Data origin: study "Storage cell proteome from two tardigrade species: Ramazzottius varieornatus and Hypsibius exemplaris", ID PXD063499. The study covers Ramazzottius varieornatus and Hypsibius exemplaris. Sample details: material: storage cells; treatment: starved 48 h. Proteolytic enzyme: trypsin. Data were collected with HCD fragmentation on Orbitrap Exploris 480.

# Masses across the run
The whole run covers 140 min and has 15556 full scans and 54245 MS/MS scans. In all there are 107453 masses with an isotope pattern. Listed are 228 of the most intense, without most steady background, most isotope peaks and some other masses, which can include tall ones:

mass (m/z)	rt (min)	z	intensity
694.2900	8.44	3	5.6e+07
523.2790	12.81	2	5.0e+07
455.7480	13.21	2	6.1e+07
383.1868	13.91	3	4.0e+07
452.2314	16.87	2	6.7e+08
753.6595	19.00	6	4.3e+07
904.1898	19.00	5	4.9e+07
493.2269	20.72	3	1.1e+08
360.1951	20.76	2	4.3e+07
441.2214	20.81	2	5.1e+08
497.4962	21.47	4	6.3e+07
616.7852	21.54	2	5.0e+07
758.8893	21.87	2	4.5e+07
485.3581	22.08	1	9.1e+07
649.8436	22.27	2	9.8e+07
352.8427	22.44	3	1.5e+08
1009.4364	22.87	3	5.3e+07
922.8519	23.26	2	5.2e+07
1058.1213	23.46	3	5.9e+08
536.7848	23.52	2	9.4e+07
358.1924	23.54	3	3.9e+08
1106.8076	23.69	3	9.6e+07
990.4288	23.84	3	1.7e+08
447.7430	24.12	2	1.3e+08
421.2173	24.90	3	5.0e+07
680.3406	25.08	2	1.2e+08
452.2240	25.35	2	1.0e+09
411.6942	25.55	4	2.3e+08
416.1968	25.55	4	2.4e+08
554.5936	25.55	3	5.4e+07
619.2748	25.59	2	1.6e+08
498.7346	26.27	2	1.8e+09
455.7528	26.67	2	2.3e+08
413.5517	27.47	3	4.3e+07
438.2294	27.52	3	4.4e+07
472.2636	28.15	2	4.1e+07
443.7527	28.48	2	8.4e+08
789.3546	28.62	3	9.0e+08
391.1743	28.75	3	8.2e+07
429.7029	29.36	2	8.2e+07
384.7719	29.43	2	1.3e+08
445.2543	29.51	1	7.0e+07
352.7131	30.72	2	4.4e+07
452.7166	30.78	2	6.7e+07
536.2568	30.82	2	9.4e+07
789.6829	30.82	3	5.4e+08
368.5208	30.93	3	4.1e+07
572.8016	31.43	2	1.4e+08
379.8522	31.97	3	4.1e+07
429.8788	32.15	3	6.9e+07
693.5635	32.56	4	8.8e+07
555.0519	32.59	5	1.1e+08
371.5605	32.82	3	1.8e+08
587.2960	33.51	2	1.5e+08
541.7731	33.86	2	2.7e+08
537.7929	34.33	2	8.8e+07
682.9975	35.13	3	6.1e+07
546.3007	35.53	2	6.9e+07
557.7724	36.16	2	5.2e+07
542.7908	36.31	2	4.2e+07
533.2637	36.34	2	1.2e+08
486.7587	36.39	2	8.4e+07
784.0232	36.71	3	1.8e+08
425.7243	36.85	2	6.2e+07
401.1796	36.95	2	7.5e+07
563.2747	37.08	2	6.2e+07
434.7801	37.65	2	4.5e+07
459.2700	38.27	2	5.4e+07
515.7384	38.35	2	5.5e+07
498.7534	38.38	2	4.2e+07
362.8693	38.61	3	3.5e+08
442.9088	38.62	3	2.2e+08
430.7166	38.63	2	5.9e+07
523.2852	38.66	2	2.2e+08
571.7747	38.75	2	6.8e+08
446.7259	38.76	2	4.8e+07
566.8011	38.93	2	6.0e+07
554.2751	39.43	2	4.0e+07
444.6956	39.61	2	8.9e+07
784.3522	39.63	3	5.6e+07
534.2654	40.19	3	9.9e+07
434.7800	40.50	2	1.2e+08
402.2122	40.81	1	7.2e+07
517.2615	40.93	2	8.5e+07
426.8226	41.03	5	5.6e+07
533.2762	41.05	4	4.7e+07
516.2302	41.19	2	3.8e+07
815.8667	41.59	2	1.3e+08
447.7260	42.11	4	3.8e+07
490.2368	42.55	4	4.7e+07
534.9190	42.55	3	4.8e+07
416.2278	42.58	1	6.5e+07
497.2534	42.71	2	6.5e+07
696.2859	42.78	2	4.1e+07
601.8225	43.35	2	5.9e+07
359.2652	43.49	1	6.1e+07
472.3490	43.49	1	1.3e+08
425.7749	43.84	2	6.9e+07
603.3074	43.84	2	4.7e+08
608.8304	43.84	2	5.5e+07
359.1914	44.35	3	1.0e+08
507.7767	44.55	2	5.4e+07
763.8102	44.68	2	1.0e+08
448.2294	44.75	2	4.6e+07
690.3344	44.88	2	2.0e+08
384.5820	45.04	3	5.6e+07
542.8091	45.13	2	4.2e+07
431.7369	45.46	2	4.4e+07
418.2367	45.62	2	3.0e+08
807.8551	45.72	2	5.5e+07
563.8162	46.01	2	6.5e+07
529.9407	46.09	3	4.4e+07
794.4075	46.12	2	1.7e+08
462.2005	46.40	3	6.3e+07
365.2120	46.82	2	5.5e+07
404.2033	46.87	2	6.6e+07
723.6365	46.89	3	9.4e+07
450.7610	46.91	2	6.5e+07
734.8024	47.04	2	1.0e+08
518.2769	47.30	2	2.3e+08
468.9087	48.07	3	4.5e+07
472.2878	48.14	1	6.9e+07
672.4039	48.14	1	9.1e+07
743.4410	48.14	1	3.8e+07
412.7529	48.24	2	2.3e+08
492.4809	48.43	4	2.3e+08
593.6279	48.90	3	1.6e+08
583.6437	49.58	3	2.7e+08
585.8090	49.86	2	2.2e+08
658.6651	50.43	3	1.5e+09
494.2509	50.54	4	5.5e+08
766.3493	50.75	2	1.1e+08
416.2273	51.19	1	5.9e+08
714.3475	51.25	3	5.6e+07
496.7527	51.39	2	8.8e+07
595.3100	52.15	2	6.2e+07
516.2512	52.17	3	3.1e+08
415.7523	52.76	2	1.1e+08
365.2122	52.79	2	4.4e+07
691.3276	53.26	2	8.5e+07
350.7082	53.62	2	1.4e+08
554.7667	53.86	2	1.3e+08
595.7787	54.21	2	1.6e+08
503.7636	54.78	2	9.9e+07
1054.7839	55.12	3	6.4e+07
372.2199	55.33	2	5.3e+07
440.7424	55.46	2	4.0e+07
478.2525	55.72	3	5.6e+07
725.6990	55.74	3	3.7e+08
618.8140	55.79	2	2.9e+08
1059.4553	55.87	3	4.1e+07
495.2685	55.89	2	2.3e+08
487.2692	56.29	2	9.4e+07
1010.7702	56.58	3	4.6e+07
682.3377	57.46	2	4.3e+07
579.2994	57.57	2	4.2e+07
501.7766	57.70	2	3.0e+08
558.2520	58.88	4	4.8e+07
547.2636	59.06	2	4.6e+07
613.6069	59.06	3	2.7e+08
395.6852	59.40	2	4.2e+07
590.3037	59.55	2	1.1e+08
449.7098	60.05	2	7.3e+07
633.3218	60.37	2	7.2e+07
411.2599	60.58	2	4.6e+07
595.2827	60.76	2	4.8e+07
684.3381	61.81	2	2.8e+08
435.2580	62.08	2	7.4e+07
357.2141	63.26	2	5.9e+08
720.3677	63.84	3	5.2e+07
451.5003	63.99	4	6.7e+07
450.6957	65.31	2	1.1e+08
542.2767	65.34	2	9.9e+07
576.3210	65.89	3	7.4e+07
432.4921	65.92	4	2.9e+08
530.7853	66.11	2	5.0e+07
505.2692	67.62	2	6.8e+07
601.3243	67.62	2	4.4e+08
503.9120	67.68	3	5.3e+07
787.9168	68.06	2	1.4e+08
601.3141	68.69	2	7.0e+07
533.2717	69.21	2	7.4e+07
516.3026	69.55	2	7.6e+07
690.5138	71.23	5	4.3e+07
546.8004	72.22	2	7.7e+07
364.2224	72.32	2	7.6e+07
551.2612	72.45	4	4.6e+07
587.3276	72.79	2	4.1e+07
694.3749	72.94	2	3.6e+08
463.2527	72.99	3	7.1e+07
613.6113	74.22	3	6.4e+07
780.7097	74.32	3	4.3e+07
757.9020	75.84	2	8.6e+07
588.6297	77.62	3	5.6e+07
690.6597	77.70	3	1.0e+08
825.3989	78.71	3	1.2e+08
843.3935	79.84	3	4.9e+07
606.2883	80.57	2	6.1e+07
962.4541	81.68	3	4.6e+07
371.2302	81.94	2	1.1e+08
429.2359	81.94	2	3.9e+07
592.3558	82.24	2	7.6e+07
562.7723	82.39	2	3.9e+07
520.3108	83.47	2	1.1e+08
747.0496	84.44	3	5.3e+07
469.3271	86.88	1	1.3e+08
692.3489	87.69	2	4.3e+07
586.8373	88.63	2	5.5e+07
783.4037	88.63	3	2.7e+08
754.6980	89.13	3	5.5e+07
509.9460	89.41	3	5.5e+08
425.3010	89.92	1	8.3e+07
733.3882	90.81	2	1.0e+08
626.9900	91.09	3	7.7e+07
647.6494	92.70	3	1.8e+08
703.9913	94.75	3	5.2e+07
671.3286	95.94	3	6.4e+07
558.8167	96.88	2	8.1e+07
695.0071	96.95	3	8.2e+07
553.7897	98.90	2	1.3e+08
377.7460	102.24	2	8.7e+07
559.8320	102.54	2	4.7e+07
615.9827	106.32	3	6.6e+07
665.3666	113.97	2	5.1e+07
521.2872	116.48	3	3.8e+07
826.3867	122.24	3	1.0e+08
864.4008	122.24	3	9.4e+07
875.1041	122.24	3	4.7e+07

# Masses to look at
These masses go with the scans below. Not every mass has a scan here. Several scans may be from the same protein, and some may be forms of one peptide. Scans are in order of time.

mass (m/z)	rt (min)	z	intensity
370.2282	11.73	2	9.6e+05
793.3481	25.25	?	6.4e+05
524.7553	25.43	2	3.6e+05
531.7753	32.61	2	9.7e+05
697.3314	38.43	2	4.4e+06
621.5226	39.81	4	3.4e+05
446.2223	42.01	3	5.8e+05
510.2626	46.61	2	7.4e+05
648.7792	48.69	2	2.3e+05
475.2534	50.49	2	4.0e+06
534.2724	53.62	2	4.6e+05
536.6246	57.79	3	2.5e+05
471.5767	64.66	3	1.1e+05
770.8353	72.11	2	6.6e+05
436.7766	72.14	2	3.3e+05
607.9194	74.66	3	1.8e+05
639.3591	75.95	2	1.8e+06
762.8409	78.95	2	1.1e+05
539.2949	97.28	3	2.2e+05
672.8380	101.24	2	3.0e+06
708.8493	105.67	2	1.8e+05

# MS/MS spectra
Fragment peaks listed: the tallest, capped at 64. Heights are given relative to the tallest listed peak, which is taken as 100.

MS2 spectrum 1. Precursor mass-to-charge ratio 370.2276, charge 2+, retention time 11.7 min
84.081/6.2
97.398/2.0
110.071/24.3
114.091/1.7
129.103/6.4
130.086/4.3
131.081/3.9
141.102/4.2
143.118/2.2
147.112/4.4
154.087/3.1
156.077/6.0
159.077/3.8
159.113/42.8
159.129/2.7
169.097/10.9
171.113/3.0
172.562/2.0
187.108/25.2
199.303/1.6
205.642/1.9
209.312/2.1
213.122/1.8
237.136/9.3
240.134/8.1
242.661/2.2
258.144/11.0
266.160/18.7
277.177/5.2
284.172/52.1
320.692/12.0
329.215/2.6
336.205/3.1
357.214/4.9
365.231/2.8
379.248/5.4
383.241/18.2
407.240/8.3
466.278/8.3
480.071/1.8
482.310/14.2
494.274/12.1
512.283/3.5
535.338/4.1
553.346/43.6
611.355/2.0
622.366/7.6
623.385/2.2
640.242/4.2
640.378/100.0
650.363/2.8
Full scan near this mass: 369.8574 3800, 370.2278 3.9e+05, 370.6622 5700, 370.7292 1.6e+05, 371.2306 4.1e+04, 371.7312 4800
Marked peaks:
147.112 → y1
284.172 → y2
383.241 → y3
482.310 → y4
553.346 → y5
277.177 → y5^2+
640.378 → y6
320.692 → y6^2+
187.108 → b2
258.144 → b3
357.214 → b4
129.103 → y1-18
130.086 → y1-17
266.160 → y2-18
365.231 → y3-18
622.366 → y6-18
169.097 → b2-18
240.134 → b3-18
159.113 → a2
329.215 → a4
131.081 → internal SA-28
143.118 → internal AV-28
159.077 → internal SA
171.113 → internal AV
237.136 → internal VH
336.205 → internal VVH
407.240 → internal AVVH
84.081 → imm K-17
110.071 → imm H
Candidate sequences:
- VSAVVHK: 99%
Protein: Serpin domain-containing protein (RvY_14815-1, A0A1D1VSK1)

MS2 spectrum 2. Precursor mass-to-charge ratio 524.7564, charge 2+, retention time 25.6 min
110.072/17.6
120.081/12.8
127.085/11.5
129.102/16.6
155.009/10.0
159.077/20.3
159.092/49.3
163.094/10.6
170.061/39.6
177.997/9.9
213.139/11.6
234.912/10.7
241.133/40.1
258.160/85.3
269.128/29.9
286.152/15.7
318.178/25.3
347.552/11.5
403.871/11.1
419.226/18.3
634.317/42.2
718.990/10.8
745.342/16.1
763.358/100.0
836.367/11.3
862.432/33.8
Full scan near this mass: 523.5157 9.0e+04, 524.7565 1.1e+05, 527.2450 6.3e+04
Marked peaks:
318.178 → y3
419.226 → y4
634.317 → y6
763.358 → y7
862.432 → y8
286.152 → b2
129.102 → y1-18
745.342 → y7-18
258.160 → a2
159.092 → imm W
Candidate sequences:
- WVESQTNGK: 95%
Protein: Serpin domain-containing protein (RvY_14815-1, A0A1D1VSK1)

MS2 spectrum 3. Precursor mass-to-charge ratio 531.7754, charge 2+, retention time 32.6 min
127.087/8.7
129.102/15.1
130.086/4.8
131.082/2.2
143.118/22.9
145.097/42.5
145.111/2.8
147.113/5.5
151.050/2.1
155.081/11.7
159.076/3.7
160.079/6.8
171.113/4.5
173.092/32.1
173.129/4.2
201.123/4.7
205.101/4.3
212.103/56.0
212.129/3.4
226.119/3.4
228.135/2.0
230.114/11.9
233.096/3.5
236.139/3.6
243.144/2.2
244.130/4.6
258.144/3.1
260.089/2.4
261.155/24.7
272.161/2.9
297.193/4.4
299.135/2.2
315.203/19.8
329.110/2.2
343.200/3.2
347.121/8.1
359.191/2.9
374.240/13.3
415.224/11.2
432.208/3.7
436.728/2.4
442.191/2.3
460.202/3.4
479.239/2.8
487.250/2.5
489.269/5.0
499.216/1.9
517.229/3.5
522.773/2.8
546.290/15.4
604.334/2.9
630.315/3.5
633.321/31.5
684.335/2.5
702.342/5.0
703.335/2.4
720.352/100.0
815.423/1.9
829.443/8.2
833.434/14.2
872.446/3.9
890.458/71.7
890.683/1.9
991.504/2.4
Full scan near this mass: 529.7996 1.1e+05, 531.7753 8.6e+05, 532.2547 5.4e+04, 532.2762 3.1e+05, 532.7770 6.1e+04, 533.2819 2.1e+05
Marked peaks:
147.113 → y1
261.155 → y2
374.240 → y3
489.269 → y4
546.290 → y5
633.321 → y6
720.352 → y7
833.434 → y8
890.458 → y9
991.504 → y10
173.092 → b2
230.114 → b3
343.200 → b4
129.102 → y1-18
130.086 → y1-17
243.144 → y2-18
244.130 → y2-17
702.342 → y7-18
815.423 → y8-18
872.446 → y9-18
436.728 → y9-18^2+
487.250 → y10-18^2+
155.081 → b2-18
212.103 → b3-18
145.097 → a2
315.203 → a4
522.773 → parent-18^2+
131.082 → internal TG-28
143.118 → internal GL-28
159.076 → internal TG
171.113 → internal GL
173.129 → internal LS-28
201.123 → internal LS
228.135 → internal IN
258.144 → internal GLS
260.089 → internal SGD
272.161 → internal TGL
347.121 → internal SSGD
359.191 → internal TGLS
Candidate sequences:
- ATGLSSGDINK: 99%
Protein: Metalloendopeptidase (RvY_10207-1, A0A1D1VC03)

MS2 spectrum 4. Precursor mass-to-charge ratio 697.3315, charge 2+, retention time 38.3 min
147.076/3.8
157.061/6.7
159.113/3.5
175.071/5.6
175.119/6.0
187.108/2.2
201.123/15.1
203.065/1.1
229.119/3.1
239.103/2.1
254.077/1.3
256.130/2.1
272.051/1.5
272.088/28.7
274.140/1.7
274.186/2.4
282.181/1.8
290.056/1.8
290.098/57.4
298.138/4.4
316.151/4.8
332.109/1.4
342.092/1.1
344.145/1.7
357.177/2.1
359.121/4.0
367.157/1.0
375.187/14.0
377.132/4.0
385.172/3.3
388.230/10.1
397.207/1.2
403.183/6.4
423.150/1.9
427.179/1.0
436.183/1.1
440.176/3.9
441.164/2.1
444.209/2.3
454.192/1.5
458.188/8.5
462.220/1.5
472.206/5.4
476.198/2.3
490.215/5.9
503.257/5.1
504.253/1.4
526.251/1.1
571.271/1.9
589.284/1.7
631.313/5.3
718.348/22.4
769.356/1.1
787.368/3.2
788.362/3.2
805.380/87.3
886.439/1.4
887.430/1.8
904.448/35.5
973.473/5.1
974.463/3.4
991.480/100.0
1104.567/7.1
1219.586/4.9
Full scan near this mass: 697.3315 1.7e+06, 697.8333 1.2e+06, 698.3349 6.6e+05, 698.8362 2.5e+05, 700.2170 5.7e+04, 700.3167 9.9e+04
Marked peaks:
175.119 → y1
274.186 → y2
388.230 → y3
503.257 → y4
631.313 → y5
718.348 → y6
805.380 → y7
904.448 → y8
991.480 → y9
1104.567 → y10
1219.586 → y11
175.071 → b2
290.098 → b3
403.183 → b4
490.215 → b5
589.284 → b6
787.368 → y7-18
886.439 → y8-18
887.430 → y8-17
973.473 → y9-18
974.463 → y9-17
157.061 → b2-18
272.088 → b3-18
385.172 → b4-18
472.206 → b5-18
571.271 → b6-18
147.076 → a2
375.187 → a4
462.220 → a5
159.113 → internal SV-28
187.108 → internal SV
201.123 → internal IS
203.065 → internal SD
229.119 → internal DI
256.130 → internal SVS-18
274.140 → internal SVS
298.138 → internal SDI-18
316.151 → internal SDI
Candidate sequences:
- SSDISVSSQDNVR: 99%
Protein: Serpin domain-containing protein (RvY_14815-1, A0A1D1VSK1)

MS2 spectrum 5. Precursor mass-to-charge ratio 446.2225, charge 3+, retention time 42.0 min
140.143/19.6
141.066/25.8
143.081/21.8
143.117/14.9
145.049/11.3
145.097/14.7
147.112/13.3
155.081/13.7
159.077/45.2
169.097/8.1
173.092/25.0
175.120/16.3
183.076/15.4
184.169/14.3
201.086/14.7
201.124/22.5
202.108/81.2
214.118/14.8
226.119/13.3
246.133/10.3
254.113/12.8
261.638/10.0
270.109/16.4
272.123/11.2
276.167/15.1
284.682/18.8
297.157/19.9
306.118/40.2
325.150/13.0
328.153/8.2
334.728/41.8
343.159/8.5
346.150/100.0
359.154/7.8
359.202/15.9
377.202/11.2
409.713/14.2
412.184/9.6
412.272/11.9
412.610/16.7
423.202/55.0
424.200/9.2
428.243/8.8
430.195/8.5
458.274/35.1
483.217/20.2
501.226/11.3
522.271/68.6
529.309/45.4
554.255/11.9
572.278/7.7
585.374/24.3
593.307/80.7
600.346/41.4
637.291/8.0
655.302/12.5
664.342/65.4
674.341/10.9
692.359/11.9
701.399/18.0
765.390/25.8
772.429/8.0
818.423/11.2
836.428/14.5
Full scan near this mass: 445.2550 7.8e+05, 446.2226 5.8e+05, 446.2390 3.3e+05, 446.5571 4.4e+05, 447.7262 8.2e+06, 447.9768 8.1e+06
Marked peaks:
175.120 → y1
276.167 → y2
423.202 → y3
522.271 → y4
261.638 → y4^2+
593.307 → y5
297.157 → y5^2+
664.342 → y6
765.390 → y7
836.428 → y8
159.077 → b2
359.154 → b4
430.195 → b5
501.226 → b6
359.202 → y3-64
458.274 → y4-64
529.309 → y5-64
600.346 → y6-64
772.429 → y8-64
818.423 → y8-18
409.713 → y8-18^2+
141.066 → b2-18
270.109 → b3-18
412.184 → b5-18
483.217 → b6-18
554.255 → b7-18
655.302 → b8-18
214.118 → internal AAA
254.113 → internal EAA-18
272.123 → internal EAA
343.159 → internal EAAA
Candidate sequences:
- GTEAAAATAAVM(ox)TR: 99%
Protein: Serpin domain-containing protein (RvY_14815-1, A0A1D1VSK1)

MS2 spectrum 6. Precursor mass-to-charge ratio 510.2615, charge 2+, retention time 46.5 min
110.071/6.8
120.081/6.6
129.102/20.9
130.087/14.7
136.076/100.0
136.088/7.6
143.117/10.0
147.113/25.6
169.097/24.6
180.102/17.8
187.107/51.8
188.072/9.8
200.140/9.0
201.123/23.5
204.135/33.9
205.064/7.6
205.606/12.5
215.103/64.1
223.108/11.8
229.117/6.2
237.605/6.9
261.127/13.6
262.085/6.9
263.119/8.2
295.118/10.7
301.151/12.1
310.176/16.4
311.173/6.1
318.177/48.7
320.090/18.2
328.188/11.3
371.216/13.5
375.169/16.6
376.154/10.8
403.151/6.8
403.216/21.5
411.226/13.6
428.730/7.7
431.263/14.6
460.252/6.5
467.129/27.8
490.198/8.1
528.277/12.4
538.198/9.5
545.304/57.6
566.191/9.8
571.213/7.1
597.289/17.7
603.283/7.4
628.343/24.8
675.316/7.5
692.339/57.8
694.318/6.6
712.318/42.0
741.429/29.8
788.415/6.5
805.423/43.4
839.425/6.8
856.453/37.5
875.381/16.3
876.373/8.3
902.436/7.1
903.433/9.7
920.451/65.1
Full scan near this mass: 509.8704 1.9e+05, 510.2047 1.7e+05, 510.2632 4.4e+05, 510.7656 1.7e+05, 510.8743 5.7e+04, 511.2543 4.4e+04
Marked peaks:
147.113 → y1
204.135 → y2
318.177 → y3
431.263 → y4
545.304 → y5
692.339 → y6
805.423 → y7
403.216 → y7^2+
920.451 → y8
215.103 → b2
328.188 → b3
129.102 → y1-18
130.087 → y1-17
301.151 → y3-17
528.277 → y5-17
628.343 → y6-64
675.316 → y6-17
741.429 → y7-64
371.216 → y7-64^2+
856.453 → y8-64
902.436 → y8-18
903.433 → y8-17
310.176 → b3-18
411.226 → b4-64
187.107 → a2
201.123 → internal DL-28
229.117 → internal DL
261.127 → internal LM(ox)
262.085 → internal M(ox)N
375.169 → internal LM(ox)N
376.154 → internal DLM(ox)
490.198 → internal DLM(ox)N
Candidate sequences:
- VDLM(ox)NINGK: 99%
Protein: Serpin domain-containing protein (RvY_14815-1, A0A1D1VSK1)

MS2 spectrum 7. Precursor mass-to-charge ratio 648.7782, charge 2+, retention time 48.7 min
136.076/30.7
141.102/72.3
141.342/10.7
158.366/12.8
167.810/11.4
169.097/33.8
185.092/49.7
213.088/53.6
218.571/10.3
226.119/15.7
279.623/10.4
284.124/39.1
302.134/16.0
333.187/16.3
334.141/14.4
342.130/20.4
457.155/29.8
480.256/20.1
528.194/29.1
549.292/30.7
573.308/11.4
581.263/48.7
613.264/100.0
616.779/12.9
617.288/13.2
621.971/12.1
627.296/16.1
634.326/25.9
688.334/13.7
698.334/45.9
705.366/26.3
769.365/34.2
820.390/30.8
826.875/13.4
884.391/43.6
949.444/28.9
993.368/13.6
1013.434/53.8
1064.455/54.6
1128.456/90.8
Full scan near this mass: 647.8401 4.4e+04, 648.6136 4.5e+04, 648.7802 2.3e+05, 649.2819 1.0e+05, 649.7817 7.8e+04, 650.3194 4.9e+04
Marked peaks:
333.187 → y3
480.256 → y4
627.296 → y5
698.334 → y6
769.365 → y7
884.391 → y8
1013.434 → y9
1128.456 → y10
613.264 → y11^2+
169.097 → b2
284.124 → b3
528.194 → b5
634.326 → y6-64
705.366 → y7-64
820.390 → y8-64
581.263 → y11-64^2+
141.102 → a2
616.779 → parent-64^2+
185.092 → internal PD-28
213.088 → internal PD
342.130 → internal PDE
457.155 → internal PDED
Candidate sequences:
- APDEDAAM(ox)FASR: 99%
Protein: Phospholipid/glycerol acyltransferase domain-containing protein (RvY_06892-1, A0A1D1V055)

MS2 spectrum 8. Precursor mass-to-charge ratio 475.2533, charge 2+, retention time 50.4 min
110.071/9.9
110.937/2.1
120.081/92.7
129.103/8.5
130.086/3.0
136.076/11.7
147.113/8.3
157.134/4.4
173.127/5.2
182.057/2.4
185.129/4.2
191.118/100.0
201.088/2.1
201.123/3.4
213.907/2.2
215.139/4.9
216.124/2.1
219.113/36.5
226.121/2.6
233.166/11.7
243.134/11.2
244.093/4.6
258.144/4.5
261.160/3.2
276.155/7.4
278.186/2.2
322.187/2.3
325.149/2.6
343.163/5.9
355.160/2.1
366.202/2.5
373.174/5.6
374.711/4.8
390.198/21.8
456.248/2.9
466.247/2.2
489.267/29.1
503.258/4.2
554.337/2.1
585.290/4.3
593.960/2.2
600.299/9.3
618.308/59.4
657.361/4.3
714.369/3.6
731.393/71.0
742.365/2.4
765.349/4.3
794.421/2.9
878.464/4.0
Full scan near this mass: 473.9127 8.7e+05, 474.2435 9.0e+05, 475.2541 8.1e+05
Marked peaks:
147.113 → y1
276.155 → y2
390.198 → y3
489.267 → y4
618.308 → y5
731.393 → y6
366.202 → y6^2+
878.464 → y7
219.113 → b2
129.103 → y1-18
130.086 → y1-17
258.144 → y2-18
373.174 → y3-17
600.299 → y5-18
714.369 → y6-17
191.118 → a2
466.247 → parent-18^2+
215.139 → internal IE-28
233.166 → internal FI-28
243.134 → internal IE
244.093 → internal NE
261.160 → internal FI
325.149 → internal EVN-18
343.163 → internal EVN
456.248 → internal IEVN
120.081 → imm F
Candidate sequences:
- AFIEVNEK: 99%
Protein: Serpin domain-containing protein (RvY_14815-1, A0A1D1VSK1)

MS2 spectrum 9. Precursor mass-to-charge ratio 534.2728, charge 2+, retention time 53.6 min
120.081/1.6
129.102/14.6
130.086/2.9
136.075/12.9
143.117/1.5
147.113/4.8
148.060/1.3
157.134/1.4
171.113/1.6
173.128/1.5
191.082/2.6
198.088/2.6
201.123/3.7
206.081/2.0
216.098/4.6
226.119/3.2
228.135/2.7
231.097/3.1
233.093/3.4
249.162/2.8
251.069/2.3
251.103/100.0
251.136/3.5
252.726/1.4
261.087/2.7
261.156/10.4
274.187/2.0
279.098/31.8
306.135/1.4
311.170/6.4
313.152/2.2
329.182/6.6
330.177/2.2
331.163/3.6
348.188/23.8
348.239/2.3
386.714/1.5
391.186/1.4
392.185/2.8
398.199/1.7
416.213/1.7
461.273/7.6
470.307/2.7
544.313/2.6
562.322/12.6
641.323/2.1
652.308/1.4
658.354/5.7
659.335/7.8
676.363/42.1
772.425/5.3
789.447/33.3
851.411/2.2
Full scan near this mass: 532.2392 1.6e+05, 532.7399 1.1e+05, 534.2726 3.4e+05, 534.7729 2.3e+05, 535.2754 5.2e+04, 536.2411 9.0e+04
Marked peaks:
147.113 → y1
261.156 → y2
348.188 → y3
461.273 → y4
562.322 → y5
676.363 → y6
789.447 → y7
279.098 → b2
392.185 → b3
129.102 → y1-18
130.086 → y1-17
330.177 → y3-18
331.163 → y3-17
544.313 → y5-18
658.354 → y6-18
659.335 → y6-17
772.425 → y7-17
386.714 → y7-17^2+
261.087 → b2-18
251.103 → a2
173.128 → internal IS-28
198.088 → internal NT-18
201.123 → internal IS
216.098 → internal NT
228.135 → internal IN
311.170 → internal INT-18
329.182 → internal INT
416.213 → internal NTIS
136.075 → imm Y
Candidate sequences:
- DYINTISNK: 99%
Protein: Serpin domain-containing protein (RvY_14815-1, A0A1D1VSK1)

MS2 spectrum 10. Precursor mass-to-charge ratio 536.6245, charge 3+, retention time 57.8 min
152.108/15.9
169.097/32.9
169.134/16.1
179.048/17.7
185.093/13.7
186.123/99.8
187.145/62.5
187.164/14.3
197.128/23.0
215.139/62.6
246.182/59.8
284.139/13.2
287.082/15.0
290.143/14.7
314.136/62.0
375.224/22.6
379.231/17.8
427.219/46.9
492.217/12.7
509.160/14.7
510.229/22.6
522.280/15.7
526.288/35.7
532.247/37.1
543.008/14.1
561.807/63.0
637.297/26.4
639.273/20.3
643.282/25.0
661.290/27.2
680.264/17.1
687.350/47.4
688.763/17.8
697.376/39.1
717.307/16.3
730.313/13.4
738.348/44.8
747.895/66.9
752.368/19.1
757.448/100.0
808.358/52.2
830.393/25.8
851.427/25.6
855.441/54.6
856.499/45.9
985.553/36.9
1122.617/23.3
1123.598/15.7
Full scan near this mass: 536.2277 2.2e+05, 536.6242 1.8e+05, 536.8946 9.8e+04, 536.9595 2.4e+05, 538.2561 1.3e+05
Marked peaks:
246.182 → y2
375.224 → y3
757.448 → y7
379.231 → y7^2+
985.553 → y9
1122.617 → y10
561.807 → y10^2+
697.376 → y13^2+
747.895 → y14^2+
215.139 → b2
851.427 → b8
197.128 → b2-18
187.145 → a2
169.097 → internal PA
Candidate sequences:
- LTDGVHEVPATIEVK: 99%
Protein: Calx-beta domain-containing protein (RvY_17144-1, A0A1D1W149)

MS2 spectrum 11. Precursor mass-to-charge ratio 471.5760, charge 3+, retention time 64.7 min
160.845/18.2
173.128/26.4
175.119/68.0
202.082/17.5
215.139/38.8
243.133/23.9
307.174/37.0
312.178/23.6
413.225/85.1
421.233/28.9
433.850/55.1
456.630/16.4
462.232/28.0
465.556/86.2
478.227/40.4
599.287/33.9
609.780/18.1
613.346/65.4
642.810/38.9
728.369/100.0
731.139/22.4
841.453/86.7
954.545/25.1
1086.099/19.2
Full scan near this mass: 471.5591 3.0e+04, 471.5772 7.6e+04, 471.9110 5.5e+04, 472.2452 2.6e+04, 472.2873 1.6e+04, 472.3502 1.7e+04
Marked peaks:
175.119 → y1
312.178 → y2
413.225 → y3
613.346 → y5
307.174 → y5^2+
728.369 → y6
841.453 → y7
421.233 → y7^2+
954.545 → y8
202.082 → b2
215.139 → internal IT
243.133 → internal EI
Candidate sequences:
- NSQEILDSITHR: 99%
Protein: Uncharacterized protein (RvY_01656, A0A1D1UKI1)

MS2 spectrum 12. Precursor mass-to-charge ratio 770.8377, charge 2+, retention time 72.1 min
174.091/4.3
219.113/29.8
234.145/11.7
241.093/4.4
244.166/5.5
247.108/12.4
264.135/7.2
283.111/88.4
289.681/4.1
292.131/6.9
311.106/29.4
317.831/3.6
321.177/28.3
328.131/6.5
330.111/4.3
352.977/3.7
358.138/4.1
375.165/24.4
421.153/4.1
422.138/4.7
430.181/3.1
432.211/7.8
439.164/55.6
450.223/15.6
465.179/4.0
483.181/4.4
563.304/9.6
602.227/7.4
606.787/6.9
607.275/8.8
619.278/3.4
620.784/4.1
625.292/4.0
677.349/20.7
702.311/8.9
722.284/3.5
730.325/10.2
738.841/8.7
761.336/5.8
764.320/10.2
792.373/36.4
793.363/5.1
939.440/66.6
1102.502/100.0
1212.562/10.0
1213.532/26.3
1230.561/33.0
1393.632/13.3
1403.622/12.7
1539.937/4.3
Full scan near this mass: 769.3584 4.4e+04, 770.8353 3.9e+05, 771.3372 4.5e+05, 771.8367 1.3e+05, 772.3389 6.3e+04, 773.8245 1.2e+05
Marked peaks:
234.145 → y2
321.177 → y3
450.223 → y4
563.304 → y5
677.349 → y6
792.373 → y7
939.440 → y8
1102.502 → y9
1230.561 → y10
1393.632 → y11
311.106 → b2
439.164 → b3
602.227 → b4
432.211 → y4-18
1212.562 → y10-18
1213.532 → y10-17
606.787 → y10-18^2+
607.275 → y10-17^2+
247.108 → b2-64
375.165 → b3-64
421.153 → b3-18
422.138 → b3-17
283.111 → a2
738.841 → parent-64^2+
264.135 → internal YQ-28
292.131 → internal YQ
Candidate sequences:
- M(ox)YQYFDNLESSK: 99%
Protein: Serpin domain-containing protein (RvY_14815-1, A0A1D1VSK1)

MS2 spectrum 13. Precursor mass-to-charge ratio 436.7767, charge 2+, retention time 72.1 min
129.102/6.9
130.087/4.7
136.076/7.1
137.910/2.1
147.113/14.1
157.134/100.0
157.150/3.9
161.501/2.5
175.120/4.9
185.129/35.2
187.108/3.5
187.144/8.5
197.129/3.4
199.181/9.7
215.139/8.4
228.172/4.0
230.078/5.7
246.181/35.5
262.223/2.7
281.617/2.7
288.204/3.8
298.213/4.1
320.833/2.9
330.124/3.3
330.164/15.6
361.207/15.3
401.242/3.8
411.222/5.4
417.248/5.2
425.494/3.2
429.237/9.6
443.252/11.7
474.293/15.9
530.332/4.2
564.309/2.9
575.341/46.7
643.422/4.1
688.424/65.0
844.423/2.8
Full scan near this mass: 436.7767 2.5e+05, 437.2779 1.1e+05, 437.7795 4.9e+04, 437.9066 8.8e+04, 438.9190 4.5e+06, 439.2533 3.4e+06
Marked peaks:
147.113 → y1
246.181 → y2
361.207 → y3
474.293 → y4
575.341 → y5
688.424 → y6
185.129 → b2
298.213 → b3
129.102 → y1-18
130.087 → y1-17
228.172 → y2-18
157.134 → a2
187.144 → internal IT-28
197.129 → internal IT-18
215.139 → internal IT
330.164 → internal TLD
429.237 → internal TLDV
443.252 → internal ITLD
Candidate sequences:
- ALITLDVK: 98%
Protein: Uncharacterized protein (RvY_01656, A0A1D1UKI1)

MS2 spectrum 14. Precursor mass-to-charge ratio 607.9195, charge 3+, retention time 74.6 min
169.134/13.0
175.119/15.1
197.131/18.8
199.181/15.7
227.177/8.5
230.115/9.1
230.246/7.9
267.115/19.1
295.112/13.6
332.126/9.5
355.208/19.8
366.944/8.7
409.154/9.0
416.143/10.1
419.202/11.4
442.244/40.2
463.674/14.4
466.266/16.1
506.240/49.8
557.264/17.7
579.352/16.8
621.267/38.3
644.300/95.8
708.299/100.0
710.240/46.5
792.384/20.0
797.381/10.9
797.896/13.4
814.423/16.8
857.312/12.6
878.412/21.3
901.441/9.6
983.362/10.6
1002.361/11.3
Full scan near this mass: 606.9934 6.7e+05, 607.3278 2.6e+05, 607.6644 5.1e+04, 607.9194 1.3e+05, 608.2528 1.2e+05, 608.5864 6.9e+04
Marked peaks:
175.119 → y1
506.240 → y4
621.267 → y5
708.299 → y6
878.412 → y8
295.112 → b2
409.154 → b3
710.240 → b6
857.312 → b7
355.208 → y3-64
442.244 → y4-64
557.264 → y5-64
644.300 → y6-64
901.441 → y9-64
983.362 → b9-18
267.115 → a2
332.126 → internal SPM(ox)
416.143 → internal NDAD
Candidate sequences:
- M(ox)FNDADFSGISDSPM(ox)R: 99%
Protein: Serpin domain-containing protein (RvY_14815-1, A0A1D1VSK1)

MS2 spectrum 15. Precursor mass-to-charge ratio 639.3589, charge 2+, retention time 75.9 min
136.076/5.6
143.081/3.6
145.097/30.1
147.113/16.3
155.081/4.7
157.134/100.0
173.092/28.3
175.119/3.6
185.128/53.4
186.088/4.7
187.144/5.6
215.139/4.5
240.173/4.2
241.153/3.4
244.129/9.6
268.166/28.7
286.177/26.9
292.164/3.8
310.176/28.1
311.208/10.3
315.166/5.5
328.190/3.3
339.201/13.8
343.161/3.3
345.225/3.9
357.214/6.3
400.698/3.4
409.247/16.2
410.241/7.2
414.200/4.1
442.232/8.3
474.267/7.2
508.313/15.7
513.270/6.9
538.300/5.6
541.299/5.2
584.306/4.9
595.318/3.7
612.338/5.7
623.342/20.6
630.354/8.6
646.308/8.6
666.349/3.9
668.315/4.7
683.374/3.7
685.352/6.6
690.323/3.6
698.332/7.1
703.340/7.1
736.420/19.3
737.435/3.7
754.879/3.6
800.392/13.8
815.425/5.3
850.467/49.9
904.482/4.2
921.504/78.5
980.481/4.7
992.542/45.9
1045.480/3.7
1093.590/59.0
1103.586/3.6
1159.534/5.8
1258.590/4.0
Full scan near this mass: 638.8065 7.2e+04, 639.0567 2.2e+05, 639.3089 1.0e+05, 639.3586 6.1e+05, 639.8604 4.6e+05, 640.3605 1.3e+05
Marked peaks:
147.113 → y1
310.176 → y2
409.247 → y3
508.313 → y4
623.342 → y5
736.420 → y6
850.467 → y7
921.504 → y8
992.542 → y9
1093.590 → y10
185.128 → b2
286.177 → b3
357.214 → b4
292.164 → y2-18
904.482 → y8-17
268.166 → b3-18
339.201 → b4-18
410.241 → b5-18
157.134 → a2
630.354 → parent-18^2+
143.081 → internal AA
145.097 → internal TA-28
155.081 → internal TA-18
173.092 → internal TA
186.088 → internal AN
244.129 → internal TAA
328.190 → internal LDV
343.161 → internal NLD
414.200 → internal ANLD
442.232 → internal NLDV
136.076 → imm Y
Candidate sequences:
- ALTAANLDVVYK: 99%
Protein: Serpin domain-containing protein (RvY_14815-1, A0A1D1VSK1)
Likely also present: TLRDLTDNDDVHIPM(ox)PGGDEGLR [z=4] - y1 175.119, b2 215.139, y3 345.225, y4 474.267, y7 703.340, y8 800.392, b7 815.425, b11 1258.590

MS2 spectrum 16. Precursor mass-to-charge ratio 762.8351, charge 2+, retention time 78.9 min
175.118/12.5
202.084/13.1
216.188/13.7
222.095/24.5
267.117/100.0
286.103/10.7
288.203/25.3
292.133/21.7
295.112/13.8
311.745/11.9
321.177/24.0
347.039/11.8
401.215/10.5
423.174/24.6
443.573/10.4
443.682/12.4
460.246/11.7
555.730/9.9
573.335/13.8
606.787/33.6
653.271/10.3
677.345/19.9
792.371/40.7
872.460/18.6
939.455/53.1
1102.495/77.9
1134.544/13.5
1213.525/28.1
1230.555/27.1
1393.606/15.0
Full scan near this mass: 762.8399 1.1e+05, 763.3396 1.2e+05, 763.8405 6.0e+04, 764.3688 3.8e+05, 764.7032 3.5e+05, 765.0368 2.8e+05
Relative to scan 12, this peptide measures about 16.01 Da lighter. Shared peaks include that scan's y3, y6, y7, y8, y9, y10 and y11.
Marked peaks:
321.177 → y3
677.345 → y6
792.371 → y7
939.455 → y8
1102.495 → y9
1230.555 → y10
1393.606 → y11
295.112 → b2
423.174 → b3
1213.525 → y10-17
606.787 → y10-18^2+
267.117 → a2
Candidate sequences:
- MYQYFDNLESSK: 99%
Protein: Serpin domain-containing protein (RvY_14815-1, A0A1D1VSK1)

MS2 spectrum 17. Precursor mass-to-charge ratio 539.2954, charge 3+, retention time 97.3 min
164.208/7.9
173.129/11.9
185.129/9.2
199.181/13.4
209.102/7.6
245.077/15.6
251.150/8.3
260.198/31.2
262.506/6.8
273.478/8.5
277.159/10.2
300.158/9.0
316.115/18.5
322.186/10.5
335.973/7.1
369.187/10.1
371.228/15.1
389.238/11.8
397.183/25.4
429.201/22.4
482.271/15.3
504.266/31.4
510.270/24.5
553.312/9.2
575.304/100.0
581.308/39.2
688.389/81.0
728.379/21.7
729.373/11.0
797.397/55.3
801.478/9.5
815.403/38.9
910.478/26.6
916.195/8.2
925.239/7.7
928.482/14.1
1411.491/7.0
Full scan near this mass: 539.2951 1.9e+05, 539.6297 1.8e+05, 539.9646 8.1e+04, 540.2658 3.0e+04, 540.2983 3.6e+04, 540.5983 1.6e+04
Marked peaks:
260.198 → y2
389.238 → y3
504.266 → y4
575.304 → y5
688.389 → y6
801.478 → y7
397.183 → b4
510.270 → b5
581.308 → b6
728.379 → b7
815.403 → b8
928.482 → b9
371.228 → y3-18
797.397 → b8-18
910.478 → b9-18
369.187 → a4
482.271 → a5
553.312 → a6
185.129 → internal LA
209.102 → internal AH
245.077 → internal DE
251.150 → internal HL
300.158 → internal LAD
316.115 → internal ADE
322.186 → internal AHL
429.201 → internal LADE
Candidate sequences:
- STAHLAFSLLADELK: 99%
Protein: Uncharacterized protein (RvY_11700-1, A0A1D1VMD9)

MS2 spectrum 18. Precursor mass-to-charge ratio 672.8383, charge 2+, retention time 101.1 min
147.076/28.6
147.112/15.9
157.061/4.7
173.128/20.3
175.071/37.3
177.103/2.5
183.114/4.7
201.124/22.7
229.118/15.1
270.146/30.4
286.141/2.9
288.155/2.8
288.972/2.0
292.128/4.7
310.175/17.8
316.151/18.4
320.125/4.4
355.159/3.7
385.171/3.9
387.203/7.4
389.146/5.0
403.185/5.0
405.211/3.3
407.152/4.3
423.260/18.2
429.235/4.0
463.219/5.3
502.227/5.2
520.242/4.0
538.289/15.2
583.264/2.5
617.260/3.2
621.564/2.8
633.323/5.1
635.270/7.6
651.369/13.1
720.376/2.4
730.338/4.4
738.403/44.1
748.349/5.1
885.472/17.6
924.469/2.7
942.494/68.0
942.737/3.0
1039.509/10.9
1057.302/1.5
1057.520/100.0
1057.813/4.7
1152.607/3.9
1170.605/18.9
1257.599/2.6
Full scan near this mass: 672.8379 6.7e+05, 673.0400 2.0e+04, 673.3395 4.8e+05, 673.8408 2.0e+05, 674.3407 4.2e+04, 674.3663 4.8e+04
Marked peaks:
147.112 → y1
310.175 → y2
423.260 → y3
538.289 → y4
651.369 → y5
738.403 → y6
885.472 → y7
942.494 → y8
1057.520 → y9
1170.605 → y10
175.071 → b2
288.155 → b3
403.185 → b4
1039.509 → y9-18
157.061 → b2-18
270.146 → b3-18
385.171 → b4-18
147.076 → a2
173.128 → internal SL-28
183.114 → internal SL-18
201.124 → internal SL
229.118 → internal LD
286.141 → internal LDG
292.128 → internal GFS
316.151 → internal SLD
320.125 → internal DGF
405.211 → internal GFSL
429.235 → internal SLDL
463.219 → internal FSLD
Candidate sequences:
- SSLDGFSLDLYK: 99%
Protein: Serpin domain-containing protein (RvY_14815-1, A0A1D1VSK1)

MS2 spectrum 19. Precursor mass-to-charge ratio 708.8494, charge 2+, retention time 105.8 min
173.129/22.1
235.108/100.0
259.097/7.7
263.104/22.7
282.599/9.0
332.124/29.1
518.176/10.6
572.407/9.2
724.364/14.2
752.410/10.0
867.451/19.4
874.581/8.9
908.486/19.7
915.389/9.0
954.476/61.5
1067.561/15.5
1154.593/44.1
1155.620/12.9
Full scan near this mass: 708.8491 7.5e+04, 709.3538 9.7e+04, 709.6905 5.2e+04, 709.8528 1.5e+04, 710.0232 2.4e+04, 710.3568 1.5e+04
Marked peaks:
752.410 → y6
867.451 → y7
954.476 → y8
1067.561 → y9
1154.593 → y10
263.104 → b2
915.389 → b8
332.124 → b3-18
235.108 → a2
Candidate sequences:
- DFSLSDSYELIK: 99%
Protein: Phospholipid/glycerol acyltransferase domain-containing protein (RvY_06892-1, A0A1D1V055)

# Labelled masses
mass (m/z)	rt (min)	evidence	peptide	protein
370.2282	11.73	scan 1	VSAVVHK	Serpin domain-containing protein (A0A1D1VSK1)
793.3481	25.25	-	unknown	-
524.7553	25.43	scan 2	WVESQTNGK	Serpin domain-containing protein (A0A1D1VSK1)
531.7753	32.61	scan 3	ATGLSSGDINK	Metalloendopeptidase (A0A1D1VC03)
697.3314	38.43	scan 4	SSDISVSSQDNVR	Serpin domain-containing protein (A0A1D1VSK1)
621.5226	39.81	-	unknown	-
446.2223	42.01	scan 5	GTEAAAATAAVM(ox)TR	Serpin domain-containing protein (A0A1D1VSK1)
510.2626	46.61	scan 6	VDLM(ox)NINGK	Serpin domain-containing protein (A0A1D1VSK1)
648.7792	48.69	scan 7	APDEDAAM(ox)FASR	Phospholipid/glycerol acyltransferase domain-containing protein (A0A1D1V055)
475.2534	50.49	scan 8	AFIEVNEK	Serpin domain-containing protein (A0A1D1VSK1)
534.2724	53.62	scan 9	DYINTISNK	Serpin domain-containing protein (A0A1D1VSK1)
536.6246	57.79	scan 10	LTDGVHEVPATIEVK	Calx-beta domain-containing protein (A0A1D1W149)
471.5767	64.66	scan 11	NSQEILDSITHR	Uncharacterized protein (A0A1D1UKI1)
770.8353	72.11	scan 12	M(ox)YQYFDNLESSK	Serpin domain-containing protein (A0A1D1VSK1)
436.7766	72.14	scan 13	ALITLDVK	Uncharacterized protein (A0A1D1UKI1)
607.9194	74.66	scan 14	M(ox)FNDADFSGISDSPM(ox)R	Serpin domain-containing protein (A0A1D1VSK1)
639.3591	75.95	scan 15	ALTAANLDVVYK	Serpin domain-containing protein (A0A1D1VSK1)
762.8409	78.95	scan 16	MYQYFDNLESSK	Serpin domain-containing protein (A0A1D1VSK1)
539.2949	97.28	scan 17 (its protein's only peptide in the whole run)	STAHLAFSLLADELK	Uncharacterized protein (A0A1D1VMD9) (rests on one peptide)
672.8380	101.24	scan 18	SSLDGFSLDLYK	Serpin domain-containing protein (A0A1D1VSK1)
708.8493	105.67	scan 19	DFSLSDSYELIK	Phospholipid/glycerol acyltransferase domain-containing protein (A0A1D1V055)

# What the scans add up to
- Scans 1, 2, 4, 5, 6, 8, 9, 12, 14, 15, 16 and 18: 11 peptides of Serpin domain-containing protein (RvY_14815-1, A0A1D1VSK1). These scans cover residues 31-55, 151-159, 183-191, 243-263, 300-311 and 345-389 of its 431 residues.
- Scans 7 and 19: 2 peptides of Phospholipid/glycerol acyltransferase domain-containing protein (RvY_06892-1, A0A1D1V055). These scans cover residues 119-130 and 404-415 of its 459 residues.
- Scans 11 and 13: 2 peptides of Uncharacterized protein (RvY_01656, A0A1D1UKI1). These scans cover residues 15-26 and 172-179 of its 181 residues.